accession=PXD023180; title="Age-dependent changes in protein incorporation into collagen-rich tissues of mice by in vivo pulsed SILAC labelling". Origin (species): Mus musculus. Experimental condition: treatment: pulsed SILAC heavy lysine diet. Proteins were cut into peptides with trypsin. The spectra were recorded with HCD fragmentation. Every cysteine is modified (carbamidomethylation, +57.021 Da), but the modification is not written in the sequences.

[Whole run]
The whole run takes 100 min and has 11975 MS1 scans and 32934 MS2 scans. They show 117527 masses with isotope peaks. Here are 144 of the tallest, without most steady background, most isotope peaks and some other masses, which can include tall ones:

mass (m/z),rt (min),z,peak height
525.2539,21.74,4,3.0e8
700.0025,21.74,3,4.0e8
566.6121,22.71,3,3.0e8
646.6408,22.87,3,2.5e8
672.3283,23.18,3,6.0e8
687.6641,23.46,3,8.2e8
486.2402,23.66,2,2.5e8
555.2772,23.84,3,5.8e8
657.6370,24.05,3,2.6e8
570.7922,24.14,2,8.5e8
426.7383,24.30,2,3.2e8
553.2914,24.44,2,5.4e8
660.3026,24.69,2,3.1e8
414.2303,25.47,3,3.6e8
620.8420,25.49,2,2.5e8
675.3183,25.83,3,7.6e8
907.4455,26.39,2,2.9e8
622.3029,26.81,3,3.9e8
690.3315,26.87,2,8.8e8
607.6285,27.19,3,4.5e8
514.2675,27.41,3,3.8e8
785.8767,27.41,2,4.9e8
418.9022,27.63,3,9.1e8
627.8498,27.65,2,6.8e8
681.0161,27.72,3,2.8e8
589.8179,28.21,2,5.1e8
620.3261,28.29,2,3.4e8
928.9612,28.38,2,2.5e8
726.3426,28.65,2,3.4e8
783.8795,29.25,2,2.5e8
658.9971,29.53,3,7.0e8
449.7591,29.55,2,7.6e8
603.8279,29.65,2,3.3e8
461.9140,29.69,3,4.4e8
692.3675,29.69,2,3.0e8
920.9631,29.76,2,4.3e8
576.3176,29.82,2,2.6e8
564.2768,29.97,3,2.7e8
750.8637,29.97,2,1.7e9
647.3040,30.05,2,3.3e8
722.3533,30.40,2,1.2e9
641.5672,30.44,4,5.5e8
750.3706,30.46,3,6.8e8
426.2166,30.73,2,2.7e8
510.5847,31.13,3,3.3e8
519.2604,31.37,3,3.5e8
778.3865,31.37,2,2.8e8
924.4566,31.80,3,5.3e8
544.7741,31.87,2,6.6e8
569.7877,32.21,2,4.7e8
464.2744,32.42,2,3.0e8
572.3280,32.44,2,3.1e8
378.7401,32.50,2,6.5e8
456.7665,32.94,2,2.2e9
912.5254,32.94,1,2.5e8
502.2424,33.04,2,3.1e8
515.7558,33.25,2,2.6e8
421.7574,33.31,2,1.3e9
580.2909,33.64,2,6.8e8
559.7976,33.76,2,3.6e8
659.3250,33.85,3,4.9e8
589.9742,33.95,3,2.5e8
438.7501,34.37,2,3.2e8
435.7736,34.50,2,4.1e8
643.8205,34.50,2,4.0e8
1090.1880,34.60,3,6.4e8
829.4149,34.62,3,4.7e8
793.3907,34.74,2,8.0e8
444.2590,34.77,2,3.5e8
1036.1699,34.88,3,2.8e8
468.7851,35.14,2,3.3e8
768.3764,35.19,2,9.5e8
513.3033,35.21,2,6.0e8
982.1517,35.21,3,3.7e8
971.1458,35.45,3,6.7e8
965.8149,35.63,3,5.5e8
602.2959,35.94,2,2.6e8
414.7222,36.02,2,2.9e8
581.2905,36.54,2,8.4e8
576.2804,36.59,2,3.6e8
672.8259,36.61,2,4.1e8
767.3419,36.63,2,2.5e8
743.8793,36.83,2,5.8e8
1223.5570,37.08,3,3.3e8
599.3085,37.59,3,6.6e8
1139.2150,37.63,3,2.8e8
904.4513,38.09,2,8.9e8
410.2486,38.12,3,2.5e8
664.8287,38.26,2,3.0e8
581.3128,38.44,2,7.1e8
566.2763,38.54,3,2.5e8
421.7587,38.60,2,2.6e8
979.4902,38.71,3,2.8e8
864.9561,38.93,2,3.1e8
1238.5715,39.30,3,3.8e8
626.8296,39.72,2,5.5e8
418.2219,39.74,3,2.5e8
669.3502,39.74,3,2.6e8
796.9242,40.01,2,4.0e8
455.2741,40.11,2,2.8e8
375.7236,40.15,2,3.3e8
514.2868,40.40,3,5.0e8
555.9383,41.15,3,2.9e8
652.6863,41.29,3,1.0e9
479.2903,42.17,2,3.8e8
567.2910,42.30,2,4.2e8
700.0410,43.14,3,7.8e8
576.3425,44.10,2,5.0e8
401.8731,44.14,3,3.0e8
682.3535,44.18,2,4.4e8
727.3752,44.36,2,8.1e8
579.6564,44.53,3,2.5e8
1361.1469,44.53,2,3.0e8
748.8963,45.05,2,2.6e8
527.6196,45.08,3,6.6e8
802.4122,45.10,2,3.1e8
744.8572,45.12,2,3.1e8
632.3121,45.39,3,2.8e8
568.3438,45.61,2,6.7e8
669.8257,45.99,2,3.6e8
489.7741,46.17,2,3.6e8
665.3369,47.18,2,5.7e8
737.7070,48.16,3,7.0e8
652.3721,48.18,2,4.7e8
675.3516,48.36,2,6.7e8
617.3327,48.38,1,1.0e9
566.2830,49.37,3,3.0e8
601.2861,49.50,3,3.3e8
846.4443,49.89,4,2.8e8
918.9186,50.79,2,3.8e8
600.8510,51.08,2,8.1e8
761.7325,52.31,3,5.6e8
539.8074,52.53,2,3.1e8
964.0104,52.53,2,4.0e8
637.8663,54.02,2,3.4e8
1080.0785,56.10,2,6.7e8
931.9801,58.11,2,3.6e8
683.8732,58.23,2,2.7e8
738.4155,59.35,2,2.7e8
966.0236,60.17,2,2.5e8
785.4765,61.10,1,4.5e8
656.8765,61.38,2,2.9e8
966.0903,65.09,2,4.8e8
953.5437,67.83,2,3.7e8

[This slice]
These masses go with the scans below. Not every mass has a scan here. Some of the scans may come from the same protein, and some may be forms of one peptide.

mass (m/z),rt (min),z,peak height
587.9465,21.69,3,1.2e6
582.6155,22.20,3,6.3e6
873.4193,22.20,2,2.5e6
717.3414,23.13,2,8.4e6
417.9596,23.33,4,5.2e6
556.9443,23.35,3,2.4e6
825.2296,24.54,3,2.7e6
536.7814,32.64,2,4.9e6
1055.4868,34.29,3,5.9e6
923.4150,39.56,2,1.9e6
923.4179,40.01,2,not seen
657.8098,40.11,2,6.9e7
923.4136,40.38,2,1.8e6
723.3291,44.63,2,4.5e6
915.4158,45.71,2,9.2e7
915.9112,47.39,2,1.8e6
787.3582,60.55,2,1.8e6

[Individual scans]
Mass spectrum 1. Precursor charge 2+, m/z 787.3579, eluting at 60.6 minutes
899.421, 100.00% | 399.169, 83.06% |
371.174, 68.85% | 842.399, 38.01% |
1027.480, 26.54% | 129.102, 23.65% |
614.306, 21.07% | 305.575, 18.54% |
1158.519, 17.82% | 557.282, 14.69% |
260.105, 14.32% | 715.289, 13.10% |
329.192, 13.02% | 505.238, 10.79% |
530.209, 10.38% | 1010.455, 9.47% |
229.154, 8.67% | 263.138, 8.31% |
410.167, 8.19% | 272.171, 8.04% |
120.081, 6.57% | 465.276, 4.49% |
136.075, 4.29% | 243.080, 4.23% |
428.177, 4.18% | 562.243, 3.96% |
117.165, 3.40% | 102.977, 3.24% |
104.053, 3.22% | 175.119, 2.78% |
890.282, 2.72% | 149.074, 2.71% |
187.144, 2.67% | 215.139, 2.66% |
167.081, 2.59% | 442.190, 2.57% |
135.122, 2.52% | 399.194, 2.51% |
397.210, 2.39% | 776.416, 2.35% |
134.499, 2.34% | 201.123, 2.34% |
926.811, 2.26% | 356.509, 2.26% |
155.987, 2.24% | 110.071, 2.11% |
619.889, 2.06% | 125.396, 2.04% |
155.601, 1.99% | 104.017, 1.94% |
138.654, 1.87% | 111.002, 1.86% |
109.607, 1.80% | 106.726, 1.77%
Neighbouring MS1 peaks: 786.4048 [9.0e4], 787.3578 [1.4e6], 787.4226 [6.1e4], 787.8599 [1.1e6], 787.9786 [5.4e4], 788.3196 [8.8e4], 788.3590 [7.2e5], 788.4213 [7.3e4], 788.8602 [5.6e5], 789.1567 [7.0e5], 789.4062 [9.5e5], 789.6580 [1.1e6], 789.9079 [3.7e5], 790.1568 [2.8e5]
Peak assignments: {"899.421": "y9", "399.169": "b4-NH3", "842.399": "y8", "1027.480": "y10", "614.306": "y6", "1158.519": "y11", "557.282": "y5", "260.105": "b2", "715.289": "b7-NH3", "329.192": "y3", "530.209": "b5-NH3", "1010.455": "y10-NH3", "272.171": "y2", "243.080": "b2-NH3", "104.053": "immonium M", "175.119": "y1"}
Top hit: QMGVMQGPMGPMGPR - high, 99%
Protein: Collagen alpha-1(II) chain (Col2a1, P28481)

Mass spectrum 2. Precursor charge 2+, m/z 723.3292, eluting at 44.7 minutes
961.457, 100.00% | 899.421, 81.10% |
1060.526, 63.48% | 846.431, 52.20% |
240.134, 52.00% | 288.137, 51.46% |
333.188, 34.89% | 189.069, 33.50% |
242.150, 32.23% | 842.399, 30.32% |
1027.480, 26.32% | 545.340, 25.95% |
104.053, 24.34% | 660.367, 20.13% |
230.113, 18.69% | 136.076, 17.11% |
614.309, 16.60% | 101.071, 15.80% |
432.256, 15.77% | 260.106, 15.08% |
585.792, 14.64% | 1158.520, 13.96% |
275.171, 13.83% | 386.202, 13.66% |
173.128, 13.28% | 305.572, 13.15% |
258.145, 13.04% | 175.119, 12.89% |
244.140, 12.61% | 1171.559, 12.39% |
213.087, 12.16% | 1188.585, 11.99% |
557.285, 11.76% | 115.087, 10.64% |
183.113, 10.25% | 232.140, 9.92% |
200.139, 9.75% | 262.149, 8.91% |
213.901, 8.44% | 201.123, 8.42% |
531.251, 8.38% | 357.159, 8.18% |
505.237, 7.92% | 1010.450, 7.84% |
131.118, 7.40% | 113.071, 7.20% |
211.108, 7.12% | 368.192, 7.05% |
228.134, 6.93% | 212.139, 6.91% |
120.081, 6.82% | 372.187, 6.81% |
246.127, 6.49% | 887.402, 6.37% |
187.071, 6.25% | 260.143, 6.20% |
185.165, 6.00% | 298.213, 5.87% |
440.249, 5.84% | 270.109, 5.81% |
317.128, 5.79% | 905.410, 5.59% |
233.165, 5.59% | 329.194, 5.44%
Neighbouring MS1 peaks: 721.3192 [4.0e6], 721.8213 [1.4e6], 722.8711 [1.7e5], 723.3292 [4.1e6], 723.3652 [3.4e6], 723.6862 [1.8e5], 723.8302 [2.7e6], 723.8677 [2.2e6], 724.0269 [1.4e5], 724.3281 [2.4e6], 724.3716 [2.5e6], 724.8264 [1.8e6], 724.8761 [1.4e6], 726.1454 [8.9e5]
Against scan 1, this peptide measures about 128.06 Da lighter. Recurring here: scan 1's y1, y3, y5, y6, y8, y9, y10 and y11.
Peak assignments: {"899.421": "y9", "288.137": "b3", "189.069": "b2", "842.399": "y8", "1027.480": "y10", "104.053": "immonium M", "614.309": "y6", "101.071": "immonium Q", "1158.520": "y11", "175.119": "y1", "557.285": "y5", "1010.450": "y10-NH3", "260.143": "a3", "317.128": "internal-MQG", "329.194": "y3"}
Top hit: MGVMQGPMGPMGPR - high, 99%
Protein: Collagen alpha-1(II) chain (Col2a1, P28481)

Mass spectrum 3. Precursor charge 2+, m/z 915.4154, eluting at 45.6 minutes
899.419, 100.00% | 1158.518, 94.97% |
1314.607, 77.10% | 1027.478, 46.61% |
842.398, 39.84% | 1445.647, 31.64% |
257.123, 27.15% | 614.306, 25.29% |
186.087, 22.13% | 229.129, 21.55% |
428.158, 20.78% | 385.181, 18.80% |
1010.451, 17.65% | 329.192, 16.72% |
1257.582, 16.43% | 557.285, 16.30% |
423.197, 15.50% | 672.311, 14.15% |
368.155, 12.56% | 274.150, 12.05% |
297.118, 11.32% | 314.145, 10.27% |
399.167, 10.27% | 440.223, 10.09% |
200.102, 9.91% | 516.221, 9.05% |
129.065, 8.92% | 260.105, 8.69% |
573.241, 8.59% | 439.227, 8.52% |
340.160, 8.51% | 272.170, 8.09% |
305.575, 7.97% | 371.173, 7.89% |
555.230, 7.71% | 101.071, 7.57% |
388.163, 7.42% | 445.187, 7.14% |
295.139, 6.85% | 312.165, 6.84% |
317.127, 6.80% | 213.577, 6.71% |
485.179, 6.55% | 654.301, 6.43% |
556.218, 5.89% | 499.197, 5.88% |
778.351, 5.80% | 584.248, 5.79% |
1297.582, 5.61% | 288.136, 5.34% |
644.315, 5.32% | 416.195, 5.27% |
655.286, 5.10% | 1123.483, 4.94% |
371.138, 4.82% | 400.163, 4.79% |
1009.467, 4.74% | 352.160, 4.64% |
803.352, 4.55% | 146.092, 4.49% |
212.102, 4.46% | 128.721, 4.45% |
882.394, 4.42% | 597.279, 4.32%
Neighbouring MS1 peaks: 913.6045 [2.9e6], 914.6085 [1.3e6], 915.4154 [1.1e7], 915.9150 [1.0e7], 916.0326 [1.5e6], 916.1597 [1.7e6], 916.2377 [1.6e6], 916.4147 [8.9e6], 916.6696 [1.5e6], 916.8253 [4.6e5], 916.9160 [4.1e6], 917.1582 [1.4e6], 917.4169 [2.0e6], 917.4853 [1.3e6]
Against scan 1, the neutral mass is about 256.12 Da heavier. Recurring here: scan 1's y2, y3, y5, y6, y8, y9, y10 and y11. Shifted by that mass: that scan's b2 to 516.221 (b6 here).
Peak assignments: {"899.419": "y9", "1158.518": "y11", "1314.607": "y13", "1027.478": "y10", "842.398": "y8", "1445.647": "y14", "257.123": "b4", "614.306": "y6", "186.087": "b3", "229.129": "a4", "385.181": "b5", "1010.451": "y10-NH3", "329.192": "y3", "1257.582": "y12", "557.285": "y5", "672.311": "b8", "368.155": "b5-NH3", "314.145": "internal-GGAQ", "200.102": "internal-AQ", "516.221": "b6", "129.065": "b2", "260.105": "internal-QM", "573.241": "b7", "272.170": "y2", "555.230": "b7-H2O", "101.071": "a2", "388.163": "internal-GAQM", "312.165": "y3-NH3", "317.127": "internal-QMG", "654.301": "b8-H2O", "556.218": "b7-NH3", "499.197": "b6-NH3", "1297.582": "y13-NH3", "288.136": "internal-MGV", "644.315": "a8", "416.195": "internal-QMGV", "655.286": "b8-NH3", "803.352": "b9", "882.394": "y9-NH3", "597.279": "y6-NH3"}
Top hit: AGGAQMGVMQGPMGPMGPR - high, 99%
Protein: Collagen alpha-1(II) chain (Col2a1, P28481)

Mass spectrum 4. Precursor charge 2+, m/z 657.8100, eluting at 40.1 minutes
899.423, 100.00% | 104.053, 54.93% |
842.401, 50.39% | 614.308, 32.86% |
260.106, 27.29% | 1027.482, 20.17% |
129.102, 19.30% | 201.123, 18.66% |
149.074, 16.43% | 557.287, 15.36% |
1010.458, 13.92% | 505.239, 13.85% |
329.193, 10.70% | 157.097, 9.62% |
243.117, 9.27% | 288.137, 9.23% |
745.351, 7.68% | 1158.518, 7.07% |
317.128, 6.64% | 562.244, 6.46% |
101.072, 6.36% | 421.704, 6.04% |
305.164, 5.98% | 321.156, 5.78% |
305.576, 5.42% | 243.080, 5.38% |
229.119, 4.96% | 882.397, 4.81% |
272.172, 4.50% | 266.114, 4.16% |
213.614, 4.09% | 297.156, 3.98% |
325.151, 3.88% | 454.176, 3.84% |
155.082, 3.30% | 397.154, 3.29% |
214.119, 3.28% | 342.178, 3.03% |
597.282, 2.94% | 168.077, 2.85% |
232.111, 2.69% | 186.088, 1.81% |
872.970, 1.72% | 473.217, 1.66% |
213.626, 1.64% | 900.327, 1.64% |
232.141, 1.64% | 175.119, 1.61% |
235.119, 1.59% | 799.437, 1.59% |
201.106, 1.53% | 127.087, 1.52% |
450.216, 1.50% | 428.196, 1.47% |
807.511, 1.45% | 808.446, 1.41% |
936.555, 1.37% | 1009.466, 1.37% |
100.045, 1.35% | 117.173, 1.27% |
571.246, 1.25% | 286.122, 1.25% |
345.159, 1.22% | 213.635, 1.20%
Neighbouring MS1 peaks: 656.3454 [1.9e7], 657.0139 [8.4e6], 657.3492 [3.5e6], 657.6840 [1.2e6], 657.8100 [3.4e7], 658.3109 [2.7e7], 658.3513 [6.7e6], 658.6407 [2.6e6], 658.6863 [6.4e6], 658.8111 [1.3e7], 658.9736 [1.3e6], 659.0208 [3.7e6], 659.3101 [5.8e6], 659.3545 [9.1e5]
Against scan 2, the neutral mass is about 131.04 Da lighter. Shared peaks include that scan's y1, y3, y5, y6, y8, y9, y10 and y11. Moved by the same mass: scan 2's b3 to 157.097 (b2 here).
Peak assignments: {"899.423": "y9", "104.053": "immonium M", "842.401": "y8", "614.308": "y6", "260.106": "internal-MQ", "1027.482": "y10", "129.102": "a2", "557.287": "y5", "1010.458": "y10-NH3", "329.193": "y3", "157.097": "b2", "288.137": "b3", "745.351": "y7", "1158.518": "y11", "317.128": "internal-MQG", "101.072": "immonium Q", "421.704": "y8²⁺", "882.397": "y9-NH3", "272.172": "y2", "155.082": "internal-GP", "597.282": "y6-NH3", "232.111": "internal-MQ-CO", "186.088": "internal-QG", "473.217": "b5", "175.119": "y1", "127.087": "internal-GP-CO", "450.216": "y9²⁺", "571.246": "y11-NH3²⁺", "286.122": "internal-GPM"}
Top hit: GVMQGPMGPMGPR - high, 99%
Protein: Collagen alpha-1(II) chain (Col2a1, P28481)

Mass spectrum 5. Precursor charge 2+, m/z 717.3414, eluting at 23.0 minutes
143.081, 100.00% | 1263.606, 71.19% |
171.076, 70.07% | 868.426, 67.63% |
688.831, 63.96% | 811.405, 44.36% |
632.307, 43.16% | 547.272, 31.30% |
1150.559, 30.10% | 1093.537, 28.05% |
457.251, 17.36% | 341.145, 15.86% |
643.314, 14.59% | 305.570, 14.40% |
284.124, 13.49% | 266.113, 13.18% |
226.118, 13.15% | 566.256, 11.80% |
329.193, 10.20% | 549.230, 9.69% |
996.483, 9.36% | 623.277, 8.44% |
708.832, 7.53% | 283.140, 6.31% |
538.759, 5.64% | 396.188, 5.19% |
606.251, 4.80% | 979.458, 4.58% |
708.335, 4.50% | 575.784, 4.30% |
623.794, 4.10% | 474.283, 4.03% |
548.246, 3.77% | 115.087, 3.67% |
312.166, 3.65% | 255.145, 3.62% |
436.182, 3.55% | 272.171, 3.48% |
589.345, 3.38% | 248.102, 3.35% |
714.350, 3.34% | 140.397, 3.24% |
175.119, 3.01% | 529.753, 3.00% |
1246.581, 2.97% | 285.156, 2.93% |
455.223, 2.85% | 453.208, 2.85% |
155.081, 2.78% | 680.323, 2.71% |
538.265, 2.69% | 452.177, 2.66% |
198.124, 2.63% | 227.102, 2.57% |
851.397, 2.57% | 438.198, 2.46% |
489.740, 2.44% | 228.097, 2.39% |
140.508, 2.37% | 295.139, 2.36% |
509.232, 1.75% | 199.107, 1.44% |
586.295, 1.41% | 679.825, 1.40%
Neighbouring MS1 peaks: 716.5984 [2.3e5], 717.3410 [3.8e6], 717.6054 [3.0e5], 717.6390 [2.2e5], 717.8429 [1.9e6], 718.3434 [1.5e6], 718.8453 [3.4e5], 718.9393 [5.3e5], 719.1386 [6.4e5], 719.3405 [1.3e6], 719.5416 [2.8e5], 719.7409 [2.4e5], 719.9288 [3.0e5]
Peak assignments: {"143.081": "a2", "1263.606": "y13", "171.076": "b2", "868.426": "y9", "688.831": "y14²⁺", "811.405": "y8", "632.307": "y13²⁺", "547.272": "y11²⁺", "1150.559": "y12", "1093.537": "y11", "457.251": "y4", "341.145": "b4", "643.314": "y6", "284.124": "b3", "266.113": "b3-H2O", "226.118": "internal-PQ", "566.256": "b6", "329.193": "y3", "549.230": "b6-NH3", "996.483": "y10", "623.277": "b7", "708.832": "p-NH3²⁺", "283.140": "internal-GPQ", "538.759": "y11-NH3²⁺", "396.188": "internal-P[Oxidation]GPQ", "606.251": "b7-NH3", "979.458": "y10-NH3", "708.335": "p-H2O²⁺", "575.784": "y12²⁺", "623.794": "y13-NH3²⁺", "548.246": "b6-H2O", "312.166": "y3-NH3", "255.145": "y2-NH3", "272.171": "y2", "714.350": "y7", "175.119": "y1", "1246.581": "y13-NH3", "453.208": "internal-P[Oxidation]GPQG", "155.081": "internal-GP", "680.323": "y14-NH3²⁺", "538.265": "y11-H2O²⁺", "198.124": "internal-PQ-CO", "227.102": "internal-P[Oxidation]P[Oxidation]", "851.397": "y9-NH3", "438.198": "b5", "489.740": "y10-H2O²⁺", "509.232": "internal-P[Oxidation]P[Oxidation]GPQ", "199.107": "internal-P[Oxidation]P[Oxidation]-CO", "586.295": "y5", "679.825": "y14-H2O²⁺"}
Top hit: GP[Oxidation]P[Oxidation]GPQGPAGEQGPR - fairly high, 90%
Protein: Collagen alpha-1(II) chain (Col2a1, P28481)

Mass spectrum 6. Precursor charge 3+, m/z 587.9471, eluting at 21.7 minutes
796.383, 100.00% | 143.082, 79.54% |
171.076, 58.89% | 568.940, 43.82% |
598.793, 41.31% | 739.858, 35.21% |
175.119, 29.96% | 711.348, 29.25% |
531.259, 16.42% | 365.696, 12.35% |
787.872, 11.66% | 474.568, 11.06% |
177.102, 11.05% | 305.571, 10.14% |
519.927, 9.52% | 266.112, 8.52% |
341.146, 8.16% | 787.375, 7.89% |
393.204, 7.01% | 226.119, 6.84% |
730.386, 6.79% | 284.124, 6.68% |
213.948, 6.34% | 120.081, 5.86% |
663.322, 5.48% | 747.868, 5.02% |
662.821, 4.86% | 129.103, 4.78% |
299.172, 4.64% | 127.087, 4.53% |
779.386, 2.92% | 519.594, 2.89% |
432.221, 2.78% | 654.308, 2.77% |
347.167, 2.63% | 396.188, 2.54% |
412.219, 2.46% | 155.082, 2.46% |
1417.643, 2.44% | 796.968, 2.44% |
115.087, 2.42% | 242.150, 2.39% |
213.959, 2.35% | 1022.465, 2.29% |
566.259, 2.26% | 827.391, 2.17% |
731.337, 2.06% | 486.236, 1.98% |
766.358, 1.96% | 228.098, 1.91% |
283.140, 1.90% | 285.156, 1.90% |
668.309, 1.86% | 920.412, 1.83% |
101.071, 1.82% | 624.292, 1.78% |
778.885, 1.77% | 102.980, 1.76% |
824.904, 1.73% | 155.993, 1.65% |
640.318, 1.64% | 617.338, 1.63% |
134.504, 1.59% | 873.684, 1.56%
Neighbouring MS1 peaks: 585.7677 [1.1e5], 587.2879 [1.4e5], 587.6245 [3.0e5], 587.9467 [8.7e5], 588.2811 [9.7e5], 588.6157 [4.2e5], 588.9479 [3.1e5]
Against scan 5, the neutral mass is about 328.15 Da heavier. Shared peaks include scan 5's b2, b3, b4, b6 and y1. Shifted by that mass, divided by the ion's charge: scan 5's y11²⁺ to 711.348 (y14²⁺ here), y12²⁺ to 739.858 (y15²⁺ here), y13²⁺ to 796.383 (y16²⁺ here).
Peak assignments: {"796.383": "y16²⁺", "143.082": "a2", "171.076": "b2", "568.940": "y17³⁺", "598.793": "y12²⁺", "739.858": "y15²⁺", "175.119": "y1", "711.348": "y14²⁺", "531.259": "y16³⁺", "787.872": "y16-NH3²⁺", "266.112": "b3-H2O", "341.146": "b4", "787.375": "y16-H2O²⁺", "393.204": "y7²⁺", "226.119": "internal-PQ", "284.124": "b3", "663.322": "y13²⁺+i", "662.821": "y13²⁺", "127.087": "internal-GP-CO", "654.308": "y13-NH3²⁺", "347.167": "y3", "396.188": "internal-P[Oxidation]GPQ", "155.082": "internal-GP", "566.259": "b6", "486.236": "y9²⁺", "283.140": "internal-GPQ", "101.071": "immonium Q", "640.318": "y6-NH3"}
Top hit: GP[Oxidation]P[Oxidation]GPQGPAGEQGPRGDR - medium, 75%
Protein: Collagen alpha-1(II) chain (Col2a1, P28481), if the peptide is right

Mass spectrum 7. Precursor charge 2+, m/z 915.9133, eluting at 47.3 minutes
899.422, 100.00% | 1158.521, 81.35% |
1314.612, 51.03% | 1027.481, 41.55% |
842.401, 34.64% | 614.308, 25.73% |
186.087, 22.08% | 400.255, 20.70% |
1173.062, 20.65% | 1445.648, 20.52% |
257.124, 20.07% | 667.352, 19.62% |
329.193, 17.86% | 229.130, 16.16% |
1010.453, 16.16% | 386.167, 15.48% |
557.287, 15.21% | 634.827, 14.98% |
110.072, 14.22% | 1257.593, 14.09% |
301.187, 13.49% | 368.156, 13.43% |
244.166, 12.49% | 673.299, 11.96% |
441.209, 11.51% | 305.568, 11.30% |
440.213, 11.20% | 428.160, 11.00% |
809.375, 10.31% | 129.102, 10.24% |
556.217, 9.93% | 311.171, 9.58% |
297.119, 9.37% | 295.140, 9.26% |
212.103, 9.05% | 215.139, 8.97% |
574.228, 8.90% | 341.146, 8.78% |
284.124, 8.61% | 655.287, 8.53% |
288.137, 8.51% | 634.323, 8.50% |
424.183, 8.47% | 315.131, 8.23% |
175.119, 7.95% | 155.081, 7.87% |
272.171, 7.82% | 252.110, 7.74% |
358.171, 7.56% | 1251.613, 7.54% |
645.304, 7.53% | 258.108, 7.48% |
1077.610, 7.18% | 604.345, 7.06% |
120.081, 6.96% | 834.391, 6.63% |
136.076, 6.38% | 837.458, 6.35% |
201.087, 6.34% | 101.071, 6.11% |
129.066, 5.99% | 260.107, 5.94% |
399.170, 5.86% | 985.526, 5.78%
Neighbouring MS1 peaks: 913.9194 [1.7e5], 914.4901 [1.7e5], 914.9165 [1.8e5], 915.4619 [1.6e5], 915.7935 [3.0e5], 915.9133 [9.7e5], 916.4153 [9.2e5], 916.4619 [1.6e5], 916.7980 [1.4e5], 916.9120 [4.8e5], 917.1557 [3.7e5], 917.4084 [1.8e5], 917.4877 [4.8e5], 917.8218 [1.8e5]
Compared with scan 3, the neutral mass is about 1.00 Da heavier. Recurring here: scan 3's y6, y8, y9, y10, y11, y12, y13 and y14. Shifted by that mass: that scan's b5 to 386.167, b7 to 574.228, b8 to 673.299.
Peak assignments: {"899.422": "y9", "1158.521": "y11", "1314.612": "y13", "1027.481": "y10", "842.401": "y8", "614.308": "y6", "186.087": "b3", "1445.648": "y14", "257.124": "b4", "329.193": "y3", "229.130": "a4", "1010.453": "y10-NH3", "386.167": "b5", "557.287": "y5", "1257.593": "y12", "368.156": "b5-H2O", "673.299": "b8", "556.217": "b7-H2O", "574.228": "b7", "655.287": "b8-H2O", "288.137": "internal-MGV", "315.131": "internal-GGAQ[Deamidated]", "175.119": "y1", "155.081": "internal-GP", "272.171": "y2", "358.171": "a5", "645.304": "a8", "258.108": "internal-GAQ[Deamidated]", "201.087": "internal-AQ[Deamidated]", "101.071": "a2", "129.066": "b2", "260.107": "internal-MQ"}
Top hit: AGGAQ[Deamidated]MGVMQGPMGPMGPR - high, 98%
Protein: Collagen alpha-1(II) chain (Col2a1, P28481)

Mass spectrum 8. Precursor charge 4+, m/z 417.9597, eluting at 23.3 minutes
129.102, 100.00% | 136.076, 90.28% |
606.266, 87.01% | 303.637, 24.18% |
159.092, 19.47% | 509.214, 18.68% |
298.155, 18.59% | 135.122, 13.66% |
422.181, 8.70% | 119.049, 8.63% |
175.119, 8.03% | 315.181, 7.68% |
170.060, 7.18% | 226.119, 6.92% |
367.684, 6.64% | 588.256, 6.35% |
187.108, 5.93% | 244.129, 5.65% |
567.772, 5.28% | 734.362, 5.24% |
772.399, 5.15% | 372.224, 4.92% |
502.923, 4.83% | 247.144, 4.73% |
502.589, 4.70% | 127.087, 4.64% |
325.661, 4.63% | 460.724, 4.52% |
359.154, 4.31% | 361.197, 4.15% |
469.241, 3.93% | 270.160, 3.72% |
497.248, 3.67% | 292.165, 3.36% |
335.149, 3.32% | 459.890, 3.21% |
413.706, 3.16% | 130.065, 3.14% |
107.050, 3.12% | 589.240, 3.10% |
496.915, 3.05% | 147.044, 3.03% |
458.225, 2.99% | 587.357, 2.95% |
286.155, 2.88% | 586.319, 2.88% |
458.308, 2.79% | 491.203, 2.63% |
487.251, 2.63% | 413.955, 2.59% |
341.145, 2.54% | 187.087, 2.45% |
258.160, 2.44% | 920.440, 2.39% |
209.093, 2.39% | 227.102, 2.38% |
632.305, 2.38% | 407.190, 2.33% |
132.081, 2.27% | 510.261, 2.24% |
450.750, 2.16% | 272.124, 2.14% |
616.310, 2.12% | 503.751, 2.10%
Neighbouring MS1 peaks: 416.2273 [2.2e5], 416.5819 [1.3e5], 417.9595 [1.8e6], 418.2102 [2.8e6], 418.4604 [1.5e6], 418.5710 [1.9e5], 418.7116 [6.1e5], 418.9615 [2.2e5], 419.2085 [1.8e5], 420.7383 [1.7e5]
Peak assignments: {"136.076": "immonium Y", "606.266": "y5", "303.637": "y5²⁺", "159.092": "immonium W", "509.214": "y4", "422.181": "y3", "175.119": "y1", "315.181": "internal-WK", "367.684": "y6²⁺", "588.256": "y5-H2O", "244.129": "internal-KD", "567.772": "y9²⁺", "734.362": "y6", "372.224": "internal-KDK", "502.923": "y12³⁺+i", "502.589": "y12³⁺", "325.661": "b5²⁺", "460.724": "y7²⁺", "359.154": "internal-DKD", "292.165": "b2", "335.149": "y2", "459.890": "y11³⁺", "413.706": "p-NH3⁴⁺", "589.240": "y5-NH3", "458.225": "internal-DKDV", "286.155": "internal-VW", "491.203": "y4-H2O", "487.251": "internal-KDKD", "413.955": "p-NH3⁴⁺+i", "258.160": "internal-VW-CO", "920.440": "y7", "632.305": "b5-H2O", "407.190": "b3", "510.261": "y8²⁺", "272.124": "internal-PSS"}
Top hit: YKDKDVWKPSSCR - high, 99%
Protein: Collagen alpha-1(II) chain (Col2a1, P28481)

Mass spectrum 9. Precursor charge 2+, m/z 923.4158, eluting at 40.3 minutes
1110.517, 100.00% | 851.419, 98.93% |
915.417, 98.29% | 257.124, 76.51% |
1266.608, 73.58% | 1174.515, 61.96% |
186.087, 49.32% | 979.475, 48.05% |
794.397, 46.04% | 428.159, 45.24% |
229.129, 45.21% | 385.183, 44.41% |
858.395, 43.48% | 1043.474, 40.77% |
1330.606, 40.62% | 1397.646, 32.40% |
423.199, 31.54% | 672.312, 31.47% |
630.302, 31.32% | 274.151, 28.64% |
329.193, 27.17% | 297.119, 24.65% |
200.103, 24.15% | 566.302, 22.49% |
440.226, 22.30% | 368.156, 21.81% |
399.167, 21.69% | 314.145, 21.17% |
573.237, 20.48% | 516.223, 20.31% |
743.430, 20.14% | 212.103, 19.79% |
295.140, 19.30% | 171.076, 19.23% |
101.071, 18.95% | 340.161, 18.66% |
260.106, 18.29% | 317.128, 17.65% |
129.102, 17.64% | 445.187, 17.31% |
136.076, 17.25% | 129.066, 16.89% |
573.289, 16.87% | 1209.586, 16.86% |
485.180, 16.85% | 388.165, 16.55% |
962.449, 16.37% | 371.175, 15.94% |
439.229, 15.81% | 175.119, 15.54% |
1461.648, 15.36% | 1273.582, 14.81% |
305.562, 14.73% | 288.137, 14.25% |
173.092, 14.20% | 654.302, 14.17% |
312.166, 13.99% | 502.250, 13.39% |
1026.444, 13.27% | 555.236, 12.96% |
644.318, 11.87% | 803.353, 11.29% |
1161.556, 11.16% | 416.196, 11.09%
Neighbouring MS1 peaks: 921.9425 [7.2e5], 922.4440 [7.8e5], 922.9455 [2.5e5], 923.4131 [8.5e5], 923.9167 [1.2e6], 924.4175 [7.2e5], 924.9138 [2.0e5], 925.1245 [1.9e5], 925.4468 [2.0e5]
Relative to scan 3, the neutral mass is about 16.00 Da heavier. Shared peaks include scan 3's b2, b3, b4, b5, b6, b8, b9 and y3. Moved by the same mass: that scan's y6 to 630.302, y8 to 858.395, y9 to 915.417, y10 to 1043.474, y11 to 1174.515.
Peak assignments: {"1110.517": "y11-CH4SO", "851.419": "y9-CH4SO", "915.417": "y9", "257.124": "b4", "1266.608": "y13-CH4SO", "1174.515": "y11", "186.087": "b3", "979.475": "y10-CH4SO", "794.397": "y8-CH4SO", "229.129": "a4", "385.183": "b5", "858.395": "y8", "1043.474": "y10", "1330.606": "y13", "1397.646": "y14-CH4SO", "672.312": "b8", "630.302": "y6", "329.193": "y3", "200.103": "internal-AQ", "566.302": "y6-CH4SO", "368.156": "b5-NH3", "399.167": "internal-PM[Oxidation]GP", "314.145": "internal-GGAQ", "516.223": "b6", "101.071": "a2", "260.106": "internal-QM", "317.128": "internal-QMG", "129.066": "b2", "1209.586": "y12-CH4SO", "388.165": "internal-GAQM", "175.119": "y1", "1461.648": "y14", "1273.582": "y12", "288.137": "internal-MGV", "654.302": "b8-H2O", "312.166": "y3-NH3", "1026.444": "y10-NH3", "555.236": "b7-H2O", "644.318": "a8", "803.353": "b9", "416.196": "internal-QMGV"}
Top hit: AGGAQMGVMQGPMGPM[Oxidation]GPR - fairly high, 95%
Protein: Collagen alpha-1(II) chain (Col2a1, P28481)

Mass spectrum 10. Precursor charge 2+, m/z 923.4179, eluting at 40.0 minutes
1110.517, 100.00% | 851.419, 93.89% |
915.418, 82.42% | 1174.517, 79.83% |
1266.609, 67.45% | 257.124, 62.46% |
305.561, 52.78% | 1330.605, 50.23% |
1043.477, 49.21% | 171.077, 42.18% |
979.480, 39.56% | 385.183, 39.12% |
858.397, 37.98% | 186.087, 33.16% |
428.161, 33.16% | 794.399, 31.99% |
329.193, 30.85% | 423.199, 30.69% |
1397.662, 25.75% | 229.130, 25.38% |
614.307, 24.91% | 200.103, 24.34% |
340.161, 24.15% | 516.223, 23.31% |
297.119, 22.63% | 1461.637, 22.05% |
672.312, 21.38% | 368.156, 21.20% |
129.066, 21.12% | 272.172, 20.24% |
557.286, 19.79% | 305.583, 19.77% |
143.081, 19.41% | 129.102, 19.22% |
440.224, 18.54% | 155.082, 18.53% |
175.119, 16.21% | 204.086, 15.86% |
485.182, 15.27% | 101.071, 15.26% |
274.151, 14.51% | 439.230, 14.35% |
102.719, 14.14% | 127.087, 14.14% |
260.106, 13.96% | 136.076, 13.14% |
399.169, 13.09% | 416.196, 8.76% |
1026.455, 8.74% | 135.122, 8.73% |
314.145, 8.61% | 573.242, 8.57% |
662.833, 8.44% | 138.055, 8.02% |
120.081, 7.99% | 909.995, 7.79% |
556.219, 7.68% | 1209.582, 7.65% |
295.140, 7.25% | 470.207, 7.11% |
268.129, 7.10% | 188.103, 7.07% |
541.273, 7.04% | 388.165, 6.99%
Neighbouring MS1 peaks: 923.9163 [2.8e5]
Same precursor as scan 9 and at about the same time. A modification may sit on another residue here, which would move the fragments between the two sites. The peaks in common include that scan's y1, y3, y8, y9, y10, y11, y13 and y14.
Peak assignments: {"1110.517": "y11-CH4SO", "851.419": "y9-CH4SO", "915.418": "y9", "1174.517": "y11", "1266.609": "y13-CH4SO", "257.124": "b4", "1330.605": "y13", "1043.477": "y10", "979.480": "y10-CH4SO", "385.183": "b5", "858.397": "y8", "186.087": "b3", "794.399": "y8-CH4SO", "329.193": "y3", "229.130": "a4", "614.307": "y6", "200.103": "internal-AQ", "516.223": "b6", "1461.637": "y14", "672.312": "b8", "368.156": "b5-NH3", "129.066": "b2", "272.172": "y2", "557.286": "y5", "155.082": "internal-GP", "175.119": "y1", "101.071": "a2", "127.087": "internal-GP-CO", "260.106": "internal-QM", "399.169": "internal-PM[Oxidation]GP", "416.196": "internal-QMGV", "1026.455": "y10-NH3", "314.145": "internal-GGAQ", "573.242": "b7", "556.219": "b7-NH3", "1209.582": "y12-CH4SO", "388.165": "internal-GAQM"}
Top hit: AGGAQMGVMQGPM[Oxidation]GPMGPR - high, 99%
Protein: Collagen alpha-1(II) chain (Col2a1, P28481)

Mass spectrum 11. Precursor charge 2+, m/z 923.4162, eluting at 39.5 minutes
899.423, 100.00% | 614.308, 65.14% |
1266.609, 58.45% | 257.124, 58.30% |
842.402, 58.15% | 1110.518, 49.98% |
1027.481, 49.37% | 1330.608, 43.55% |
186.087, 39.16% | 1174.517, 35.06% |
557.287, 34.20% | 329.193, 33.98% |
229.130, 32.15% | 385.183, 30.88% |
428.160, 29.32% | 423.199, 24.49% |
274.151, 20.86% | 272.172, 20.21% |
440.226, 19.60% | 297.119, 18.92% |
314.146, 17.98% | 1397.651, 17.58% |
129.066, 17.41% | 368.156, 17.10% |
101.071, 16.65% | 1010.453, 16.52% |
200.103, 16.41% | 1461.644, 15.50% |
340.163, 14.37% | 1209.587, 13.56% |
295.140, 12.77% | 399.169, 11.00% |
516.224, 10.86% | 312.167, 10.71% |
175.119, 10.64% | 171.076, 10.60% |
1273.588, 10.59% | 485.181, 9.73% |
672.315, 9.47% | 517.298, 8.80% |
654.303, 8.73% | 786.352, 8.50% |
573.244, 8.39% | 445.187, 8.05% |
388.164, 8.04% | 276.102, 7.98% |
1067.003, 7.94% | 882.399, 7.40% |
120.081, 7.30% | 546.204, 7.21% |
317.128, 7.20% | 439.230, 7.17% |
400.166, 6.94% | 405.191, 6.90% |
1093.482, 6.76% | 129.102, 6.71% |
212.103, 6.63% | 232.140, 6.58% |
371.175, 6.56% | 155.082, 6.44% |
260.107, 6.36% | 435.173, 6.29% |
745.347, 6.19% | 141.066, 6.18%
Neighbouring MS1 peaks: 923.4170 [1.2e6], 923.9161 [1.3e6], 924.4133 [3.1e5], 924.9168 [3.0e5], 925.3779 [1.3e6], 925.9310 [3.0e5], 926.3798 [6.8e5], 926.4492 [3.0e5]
The same precursor as scan 9. A modification may sit on another residue here, which would move the fragments between the two sites. Shared peaks include that scan's b6, b8, y1, y3, y11, y12, y13 and y14.
Peak assignments: {"899.423": "y9", "614.308": "y6", "1266.609": "y13-CH4SO", "257.124": "b4", "842.402": "y8", "1110.518": "y11-CH4SO", "1027.481": "y10", "1330.608": "y13", "186.087": "b3", "1174.517": "y11", "557.287": "y5", "329.193": "y3", "229.130": "a4", "385.183": "b5", "272.172": "y2", "314.146": "internal-GGAQ", "1397.651": "y14-CH4SO", "129.066": "b2", "368.156": "b5-NH3", "101.071": "a2", "1010.453": "y10-NH3", "200.103": "internal-AQ", "1461.644": "y14", "1209.587": "y12-CH4SO", "516.224": "b6", "312.167": "y3-NH3", "175.119": "y1", "1273.588": "y12", "672.315": "b8", "654.303": "b8-H2O", "573.244": "b7", "388.164": "internal-GAQM", "276.102": "internal-M[Oxidation]Q", "882.399": "y9-NH3", "317.128": "internal-QMG", "155.082": "internal-GP", "260.107": "internal-QM", "435.173": "internal-MGVM[Oxidation]", "745.347": "y7"}
Top hit: AGGAQMGVM[Oxidation]QGPMGPMGPR - high, 99%
Protein: Collagen alpha-1(II) chain (Col2a1, P28481)

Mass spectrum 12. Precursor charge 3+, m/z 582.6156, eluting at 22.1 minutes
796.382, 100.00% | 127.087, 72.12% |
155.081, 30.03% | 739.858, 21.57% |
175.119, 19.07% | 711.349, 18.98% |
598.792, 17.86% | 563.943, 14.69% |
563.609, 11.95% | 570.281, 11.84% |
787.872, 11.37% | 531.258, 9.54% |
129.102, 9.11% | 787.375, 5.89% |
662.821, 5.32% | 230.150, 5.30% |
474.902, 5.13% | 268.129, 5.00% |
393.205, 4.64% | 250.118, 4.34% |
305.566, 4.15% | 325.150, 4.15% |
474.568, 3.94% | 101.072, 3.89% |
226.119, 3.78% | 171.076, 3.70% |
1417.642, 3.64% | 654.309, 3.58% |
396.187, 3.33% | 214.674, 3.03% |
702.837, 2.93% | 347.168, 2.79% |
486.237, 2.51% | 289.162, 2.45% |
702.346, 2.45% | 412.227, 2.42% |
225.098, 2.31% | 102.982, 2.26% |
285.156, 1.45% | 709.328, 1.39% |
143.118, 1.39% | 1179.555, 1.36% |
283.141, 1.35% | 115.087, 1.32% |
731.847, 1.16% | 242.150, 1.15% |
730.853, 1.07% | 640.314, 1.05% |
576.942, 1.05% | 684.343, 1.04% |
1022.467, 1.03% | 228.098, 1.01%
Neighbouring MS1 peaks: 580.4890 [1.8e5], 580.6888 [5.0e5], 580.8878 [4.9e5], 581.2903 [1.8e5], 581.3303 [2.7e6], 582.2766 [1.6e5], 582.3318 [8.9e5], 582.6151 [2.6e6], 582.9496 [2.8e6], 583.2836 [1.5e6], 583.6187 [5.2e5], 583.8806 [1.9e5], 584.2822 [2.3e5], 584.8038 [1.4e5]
Peak assignments: {"796.382": "y16²⁺", "127.087": "a2", "155.081": "b2", "739.858": "y15²⁺", "175.119": "y1", "711.349": "y14²⁺", "598.792": "y12²⁺", "563.943": "y17³⁺+i", "563.609": "y17³⁺", "570.281": "y11²⁺", "787.872": "y16-NH3²⁺", "531.258": "y16³⁺", "787.375": "y16-H2O²⁺", "662.821": "y13²⁺", "268.129": "b3", "393.205": "y7²⁺", "250.118": "b3-H2O", "325.150": "b4", "101.072": "immonium Q", "226.119": "internal-PQ", "171.076": "internal-P[Oxidation]G", "654.309": "y13-NH3²⁺", "396.187": "internal-P[Oxidation]GPQ", "702.837": "y14-NH3²⁺", "347.168": "y3", "486.237": "y9²⁺", "702.346": "y14-H2O²⁺", "1179.555": "y12-NH3", "283.141": "internal-GPQ", "730.853": "y15-H2O²⁺", "640.314": "y6-NH3", "576.942": "p-NH3³⁺"}
Top hit: GPP[Oxidation]GPQGPAGEQGPRGDR - fairly high, 90%
Protein: Collagen alpha-1(II) chain (Col2a1, P28481)

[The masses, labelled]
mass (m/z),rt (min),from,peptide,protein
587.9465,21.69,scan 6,GP[Oxidation]P[Oxidation]GPQGPAGEQGPRGDR (uncertain),"Col2a1, if the peptide is right"
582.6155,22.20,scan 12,GPP[Oxidation]GPQGPAGEQGPRGDR,Col2a1
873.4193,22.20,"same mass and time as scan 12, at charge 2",GPP[Oxidation]GPQGPAGEQGPRGDR,Col2a1
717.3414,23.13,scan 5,GP[Oxidation]P[Oxidation]GPQGPAGEQGPR,Col2a1
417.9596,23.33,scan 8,YKDKDVWKPSSCR,Col2a1
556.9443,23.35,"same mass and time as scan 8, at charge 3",YKDKDVWKPSSCR,Col2a1
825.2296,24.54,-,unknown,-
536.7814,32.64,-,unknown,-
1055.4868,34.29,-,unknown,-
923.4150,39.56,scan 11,AGGAQMGVM[Oxidation]QGPMGPMGPR,Col2a1
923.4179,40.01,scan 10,AGGAQMGVMQGPM[Oxidation]GPMGPR,Col2a1
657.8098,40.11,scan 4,GVMQGPMGPMGPR,Col2a1
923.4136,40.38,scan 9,AGGAQMGVMQGPMGPM[Oxidation]GPR,Col2a1
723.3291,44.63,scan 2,MGVMQGPMGPMGPR,Col2a1
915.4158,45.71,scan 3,AGGAQMGVMQGPMGPMGPR,Col2a1
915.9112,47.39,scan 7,AGGAQ[Deamidated]MGVMQGPMGPMGPR,Col2a1
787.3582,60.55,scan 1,QMGVMQGPMGPMGPR,Col2a1

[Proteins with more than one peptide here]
- Scans 1, 2, 3, 4, 5, 7, 8, 9, 10, 11 and 12: 7 peptides of Collagen alpha-1(II) chain (Col2a1, P28481). These scans cover residues 41-53, 119-136 and 191-209 of its 1487 residues. Scan 6 may belong here too.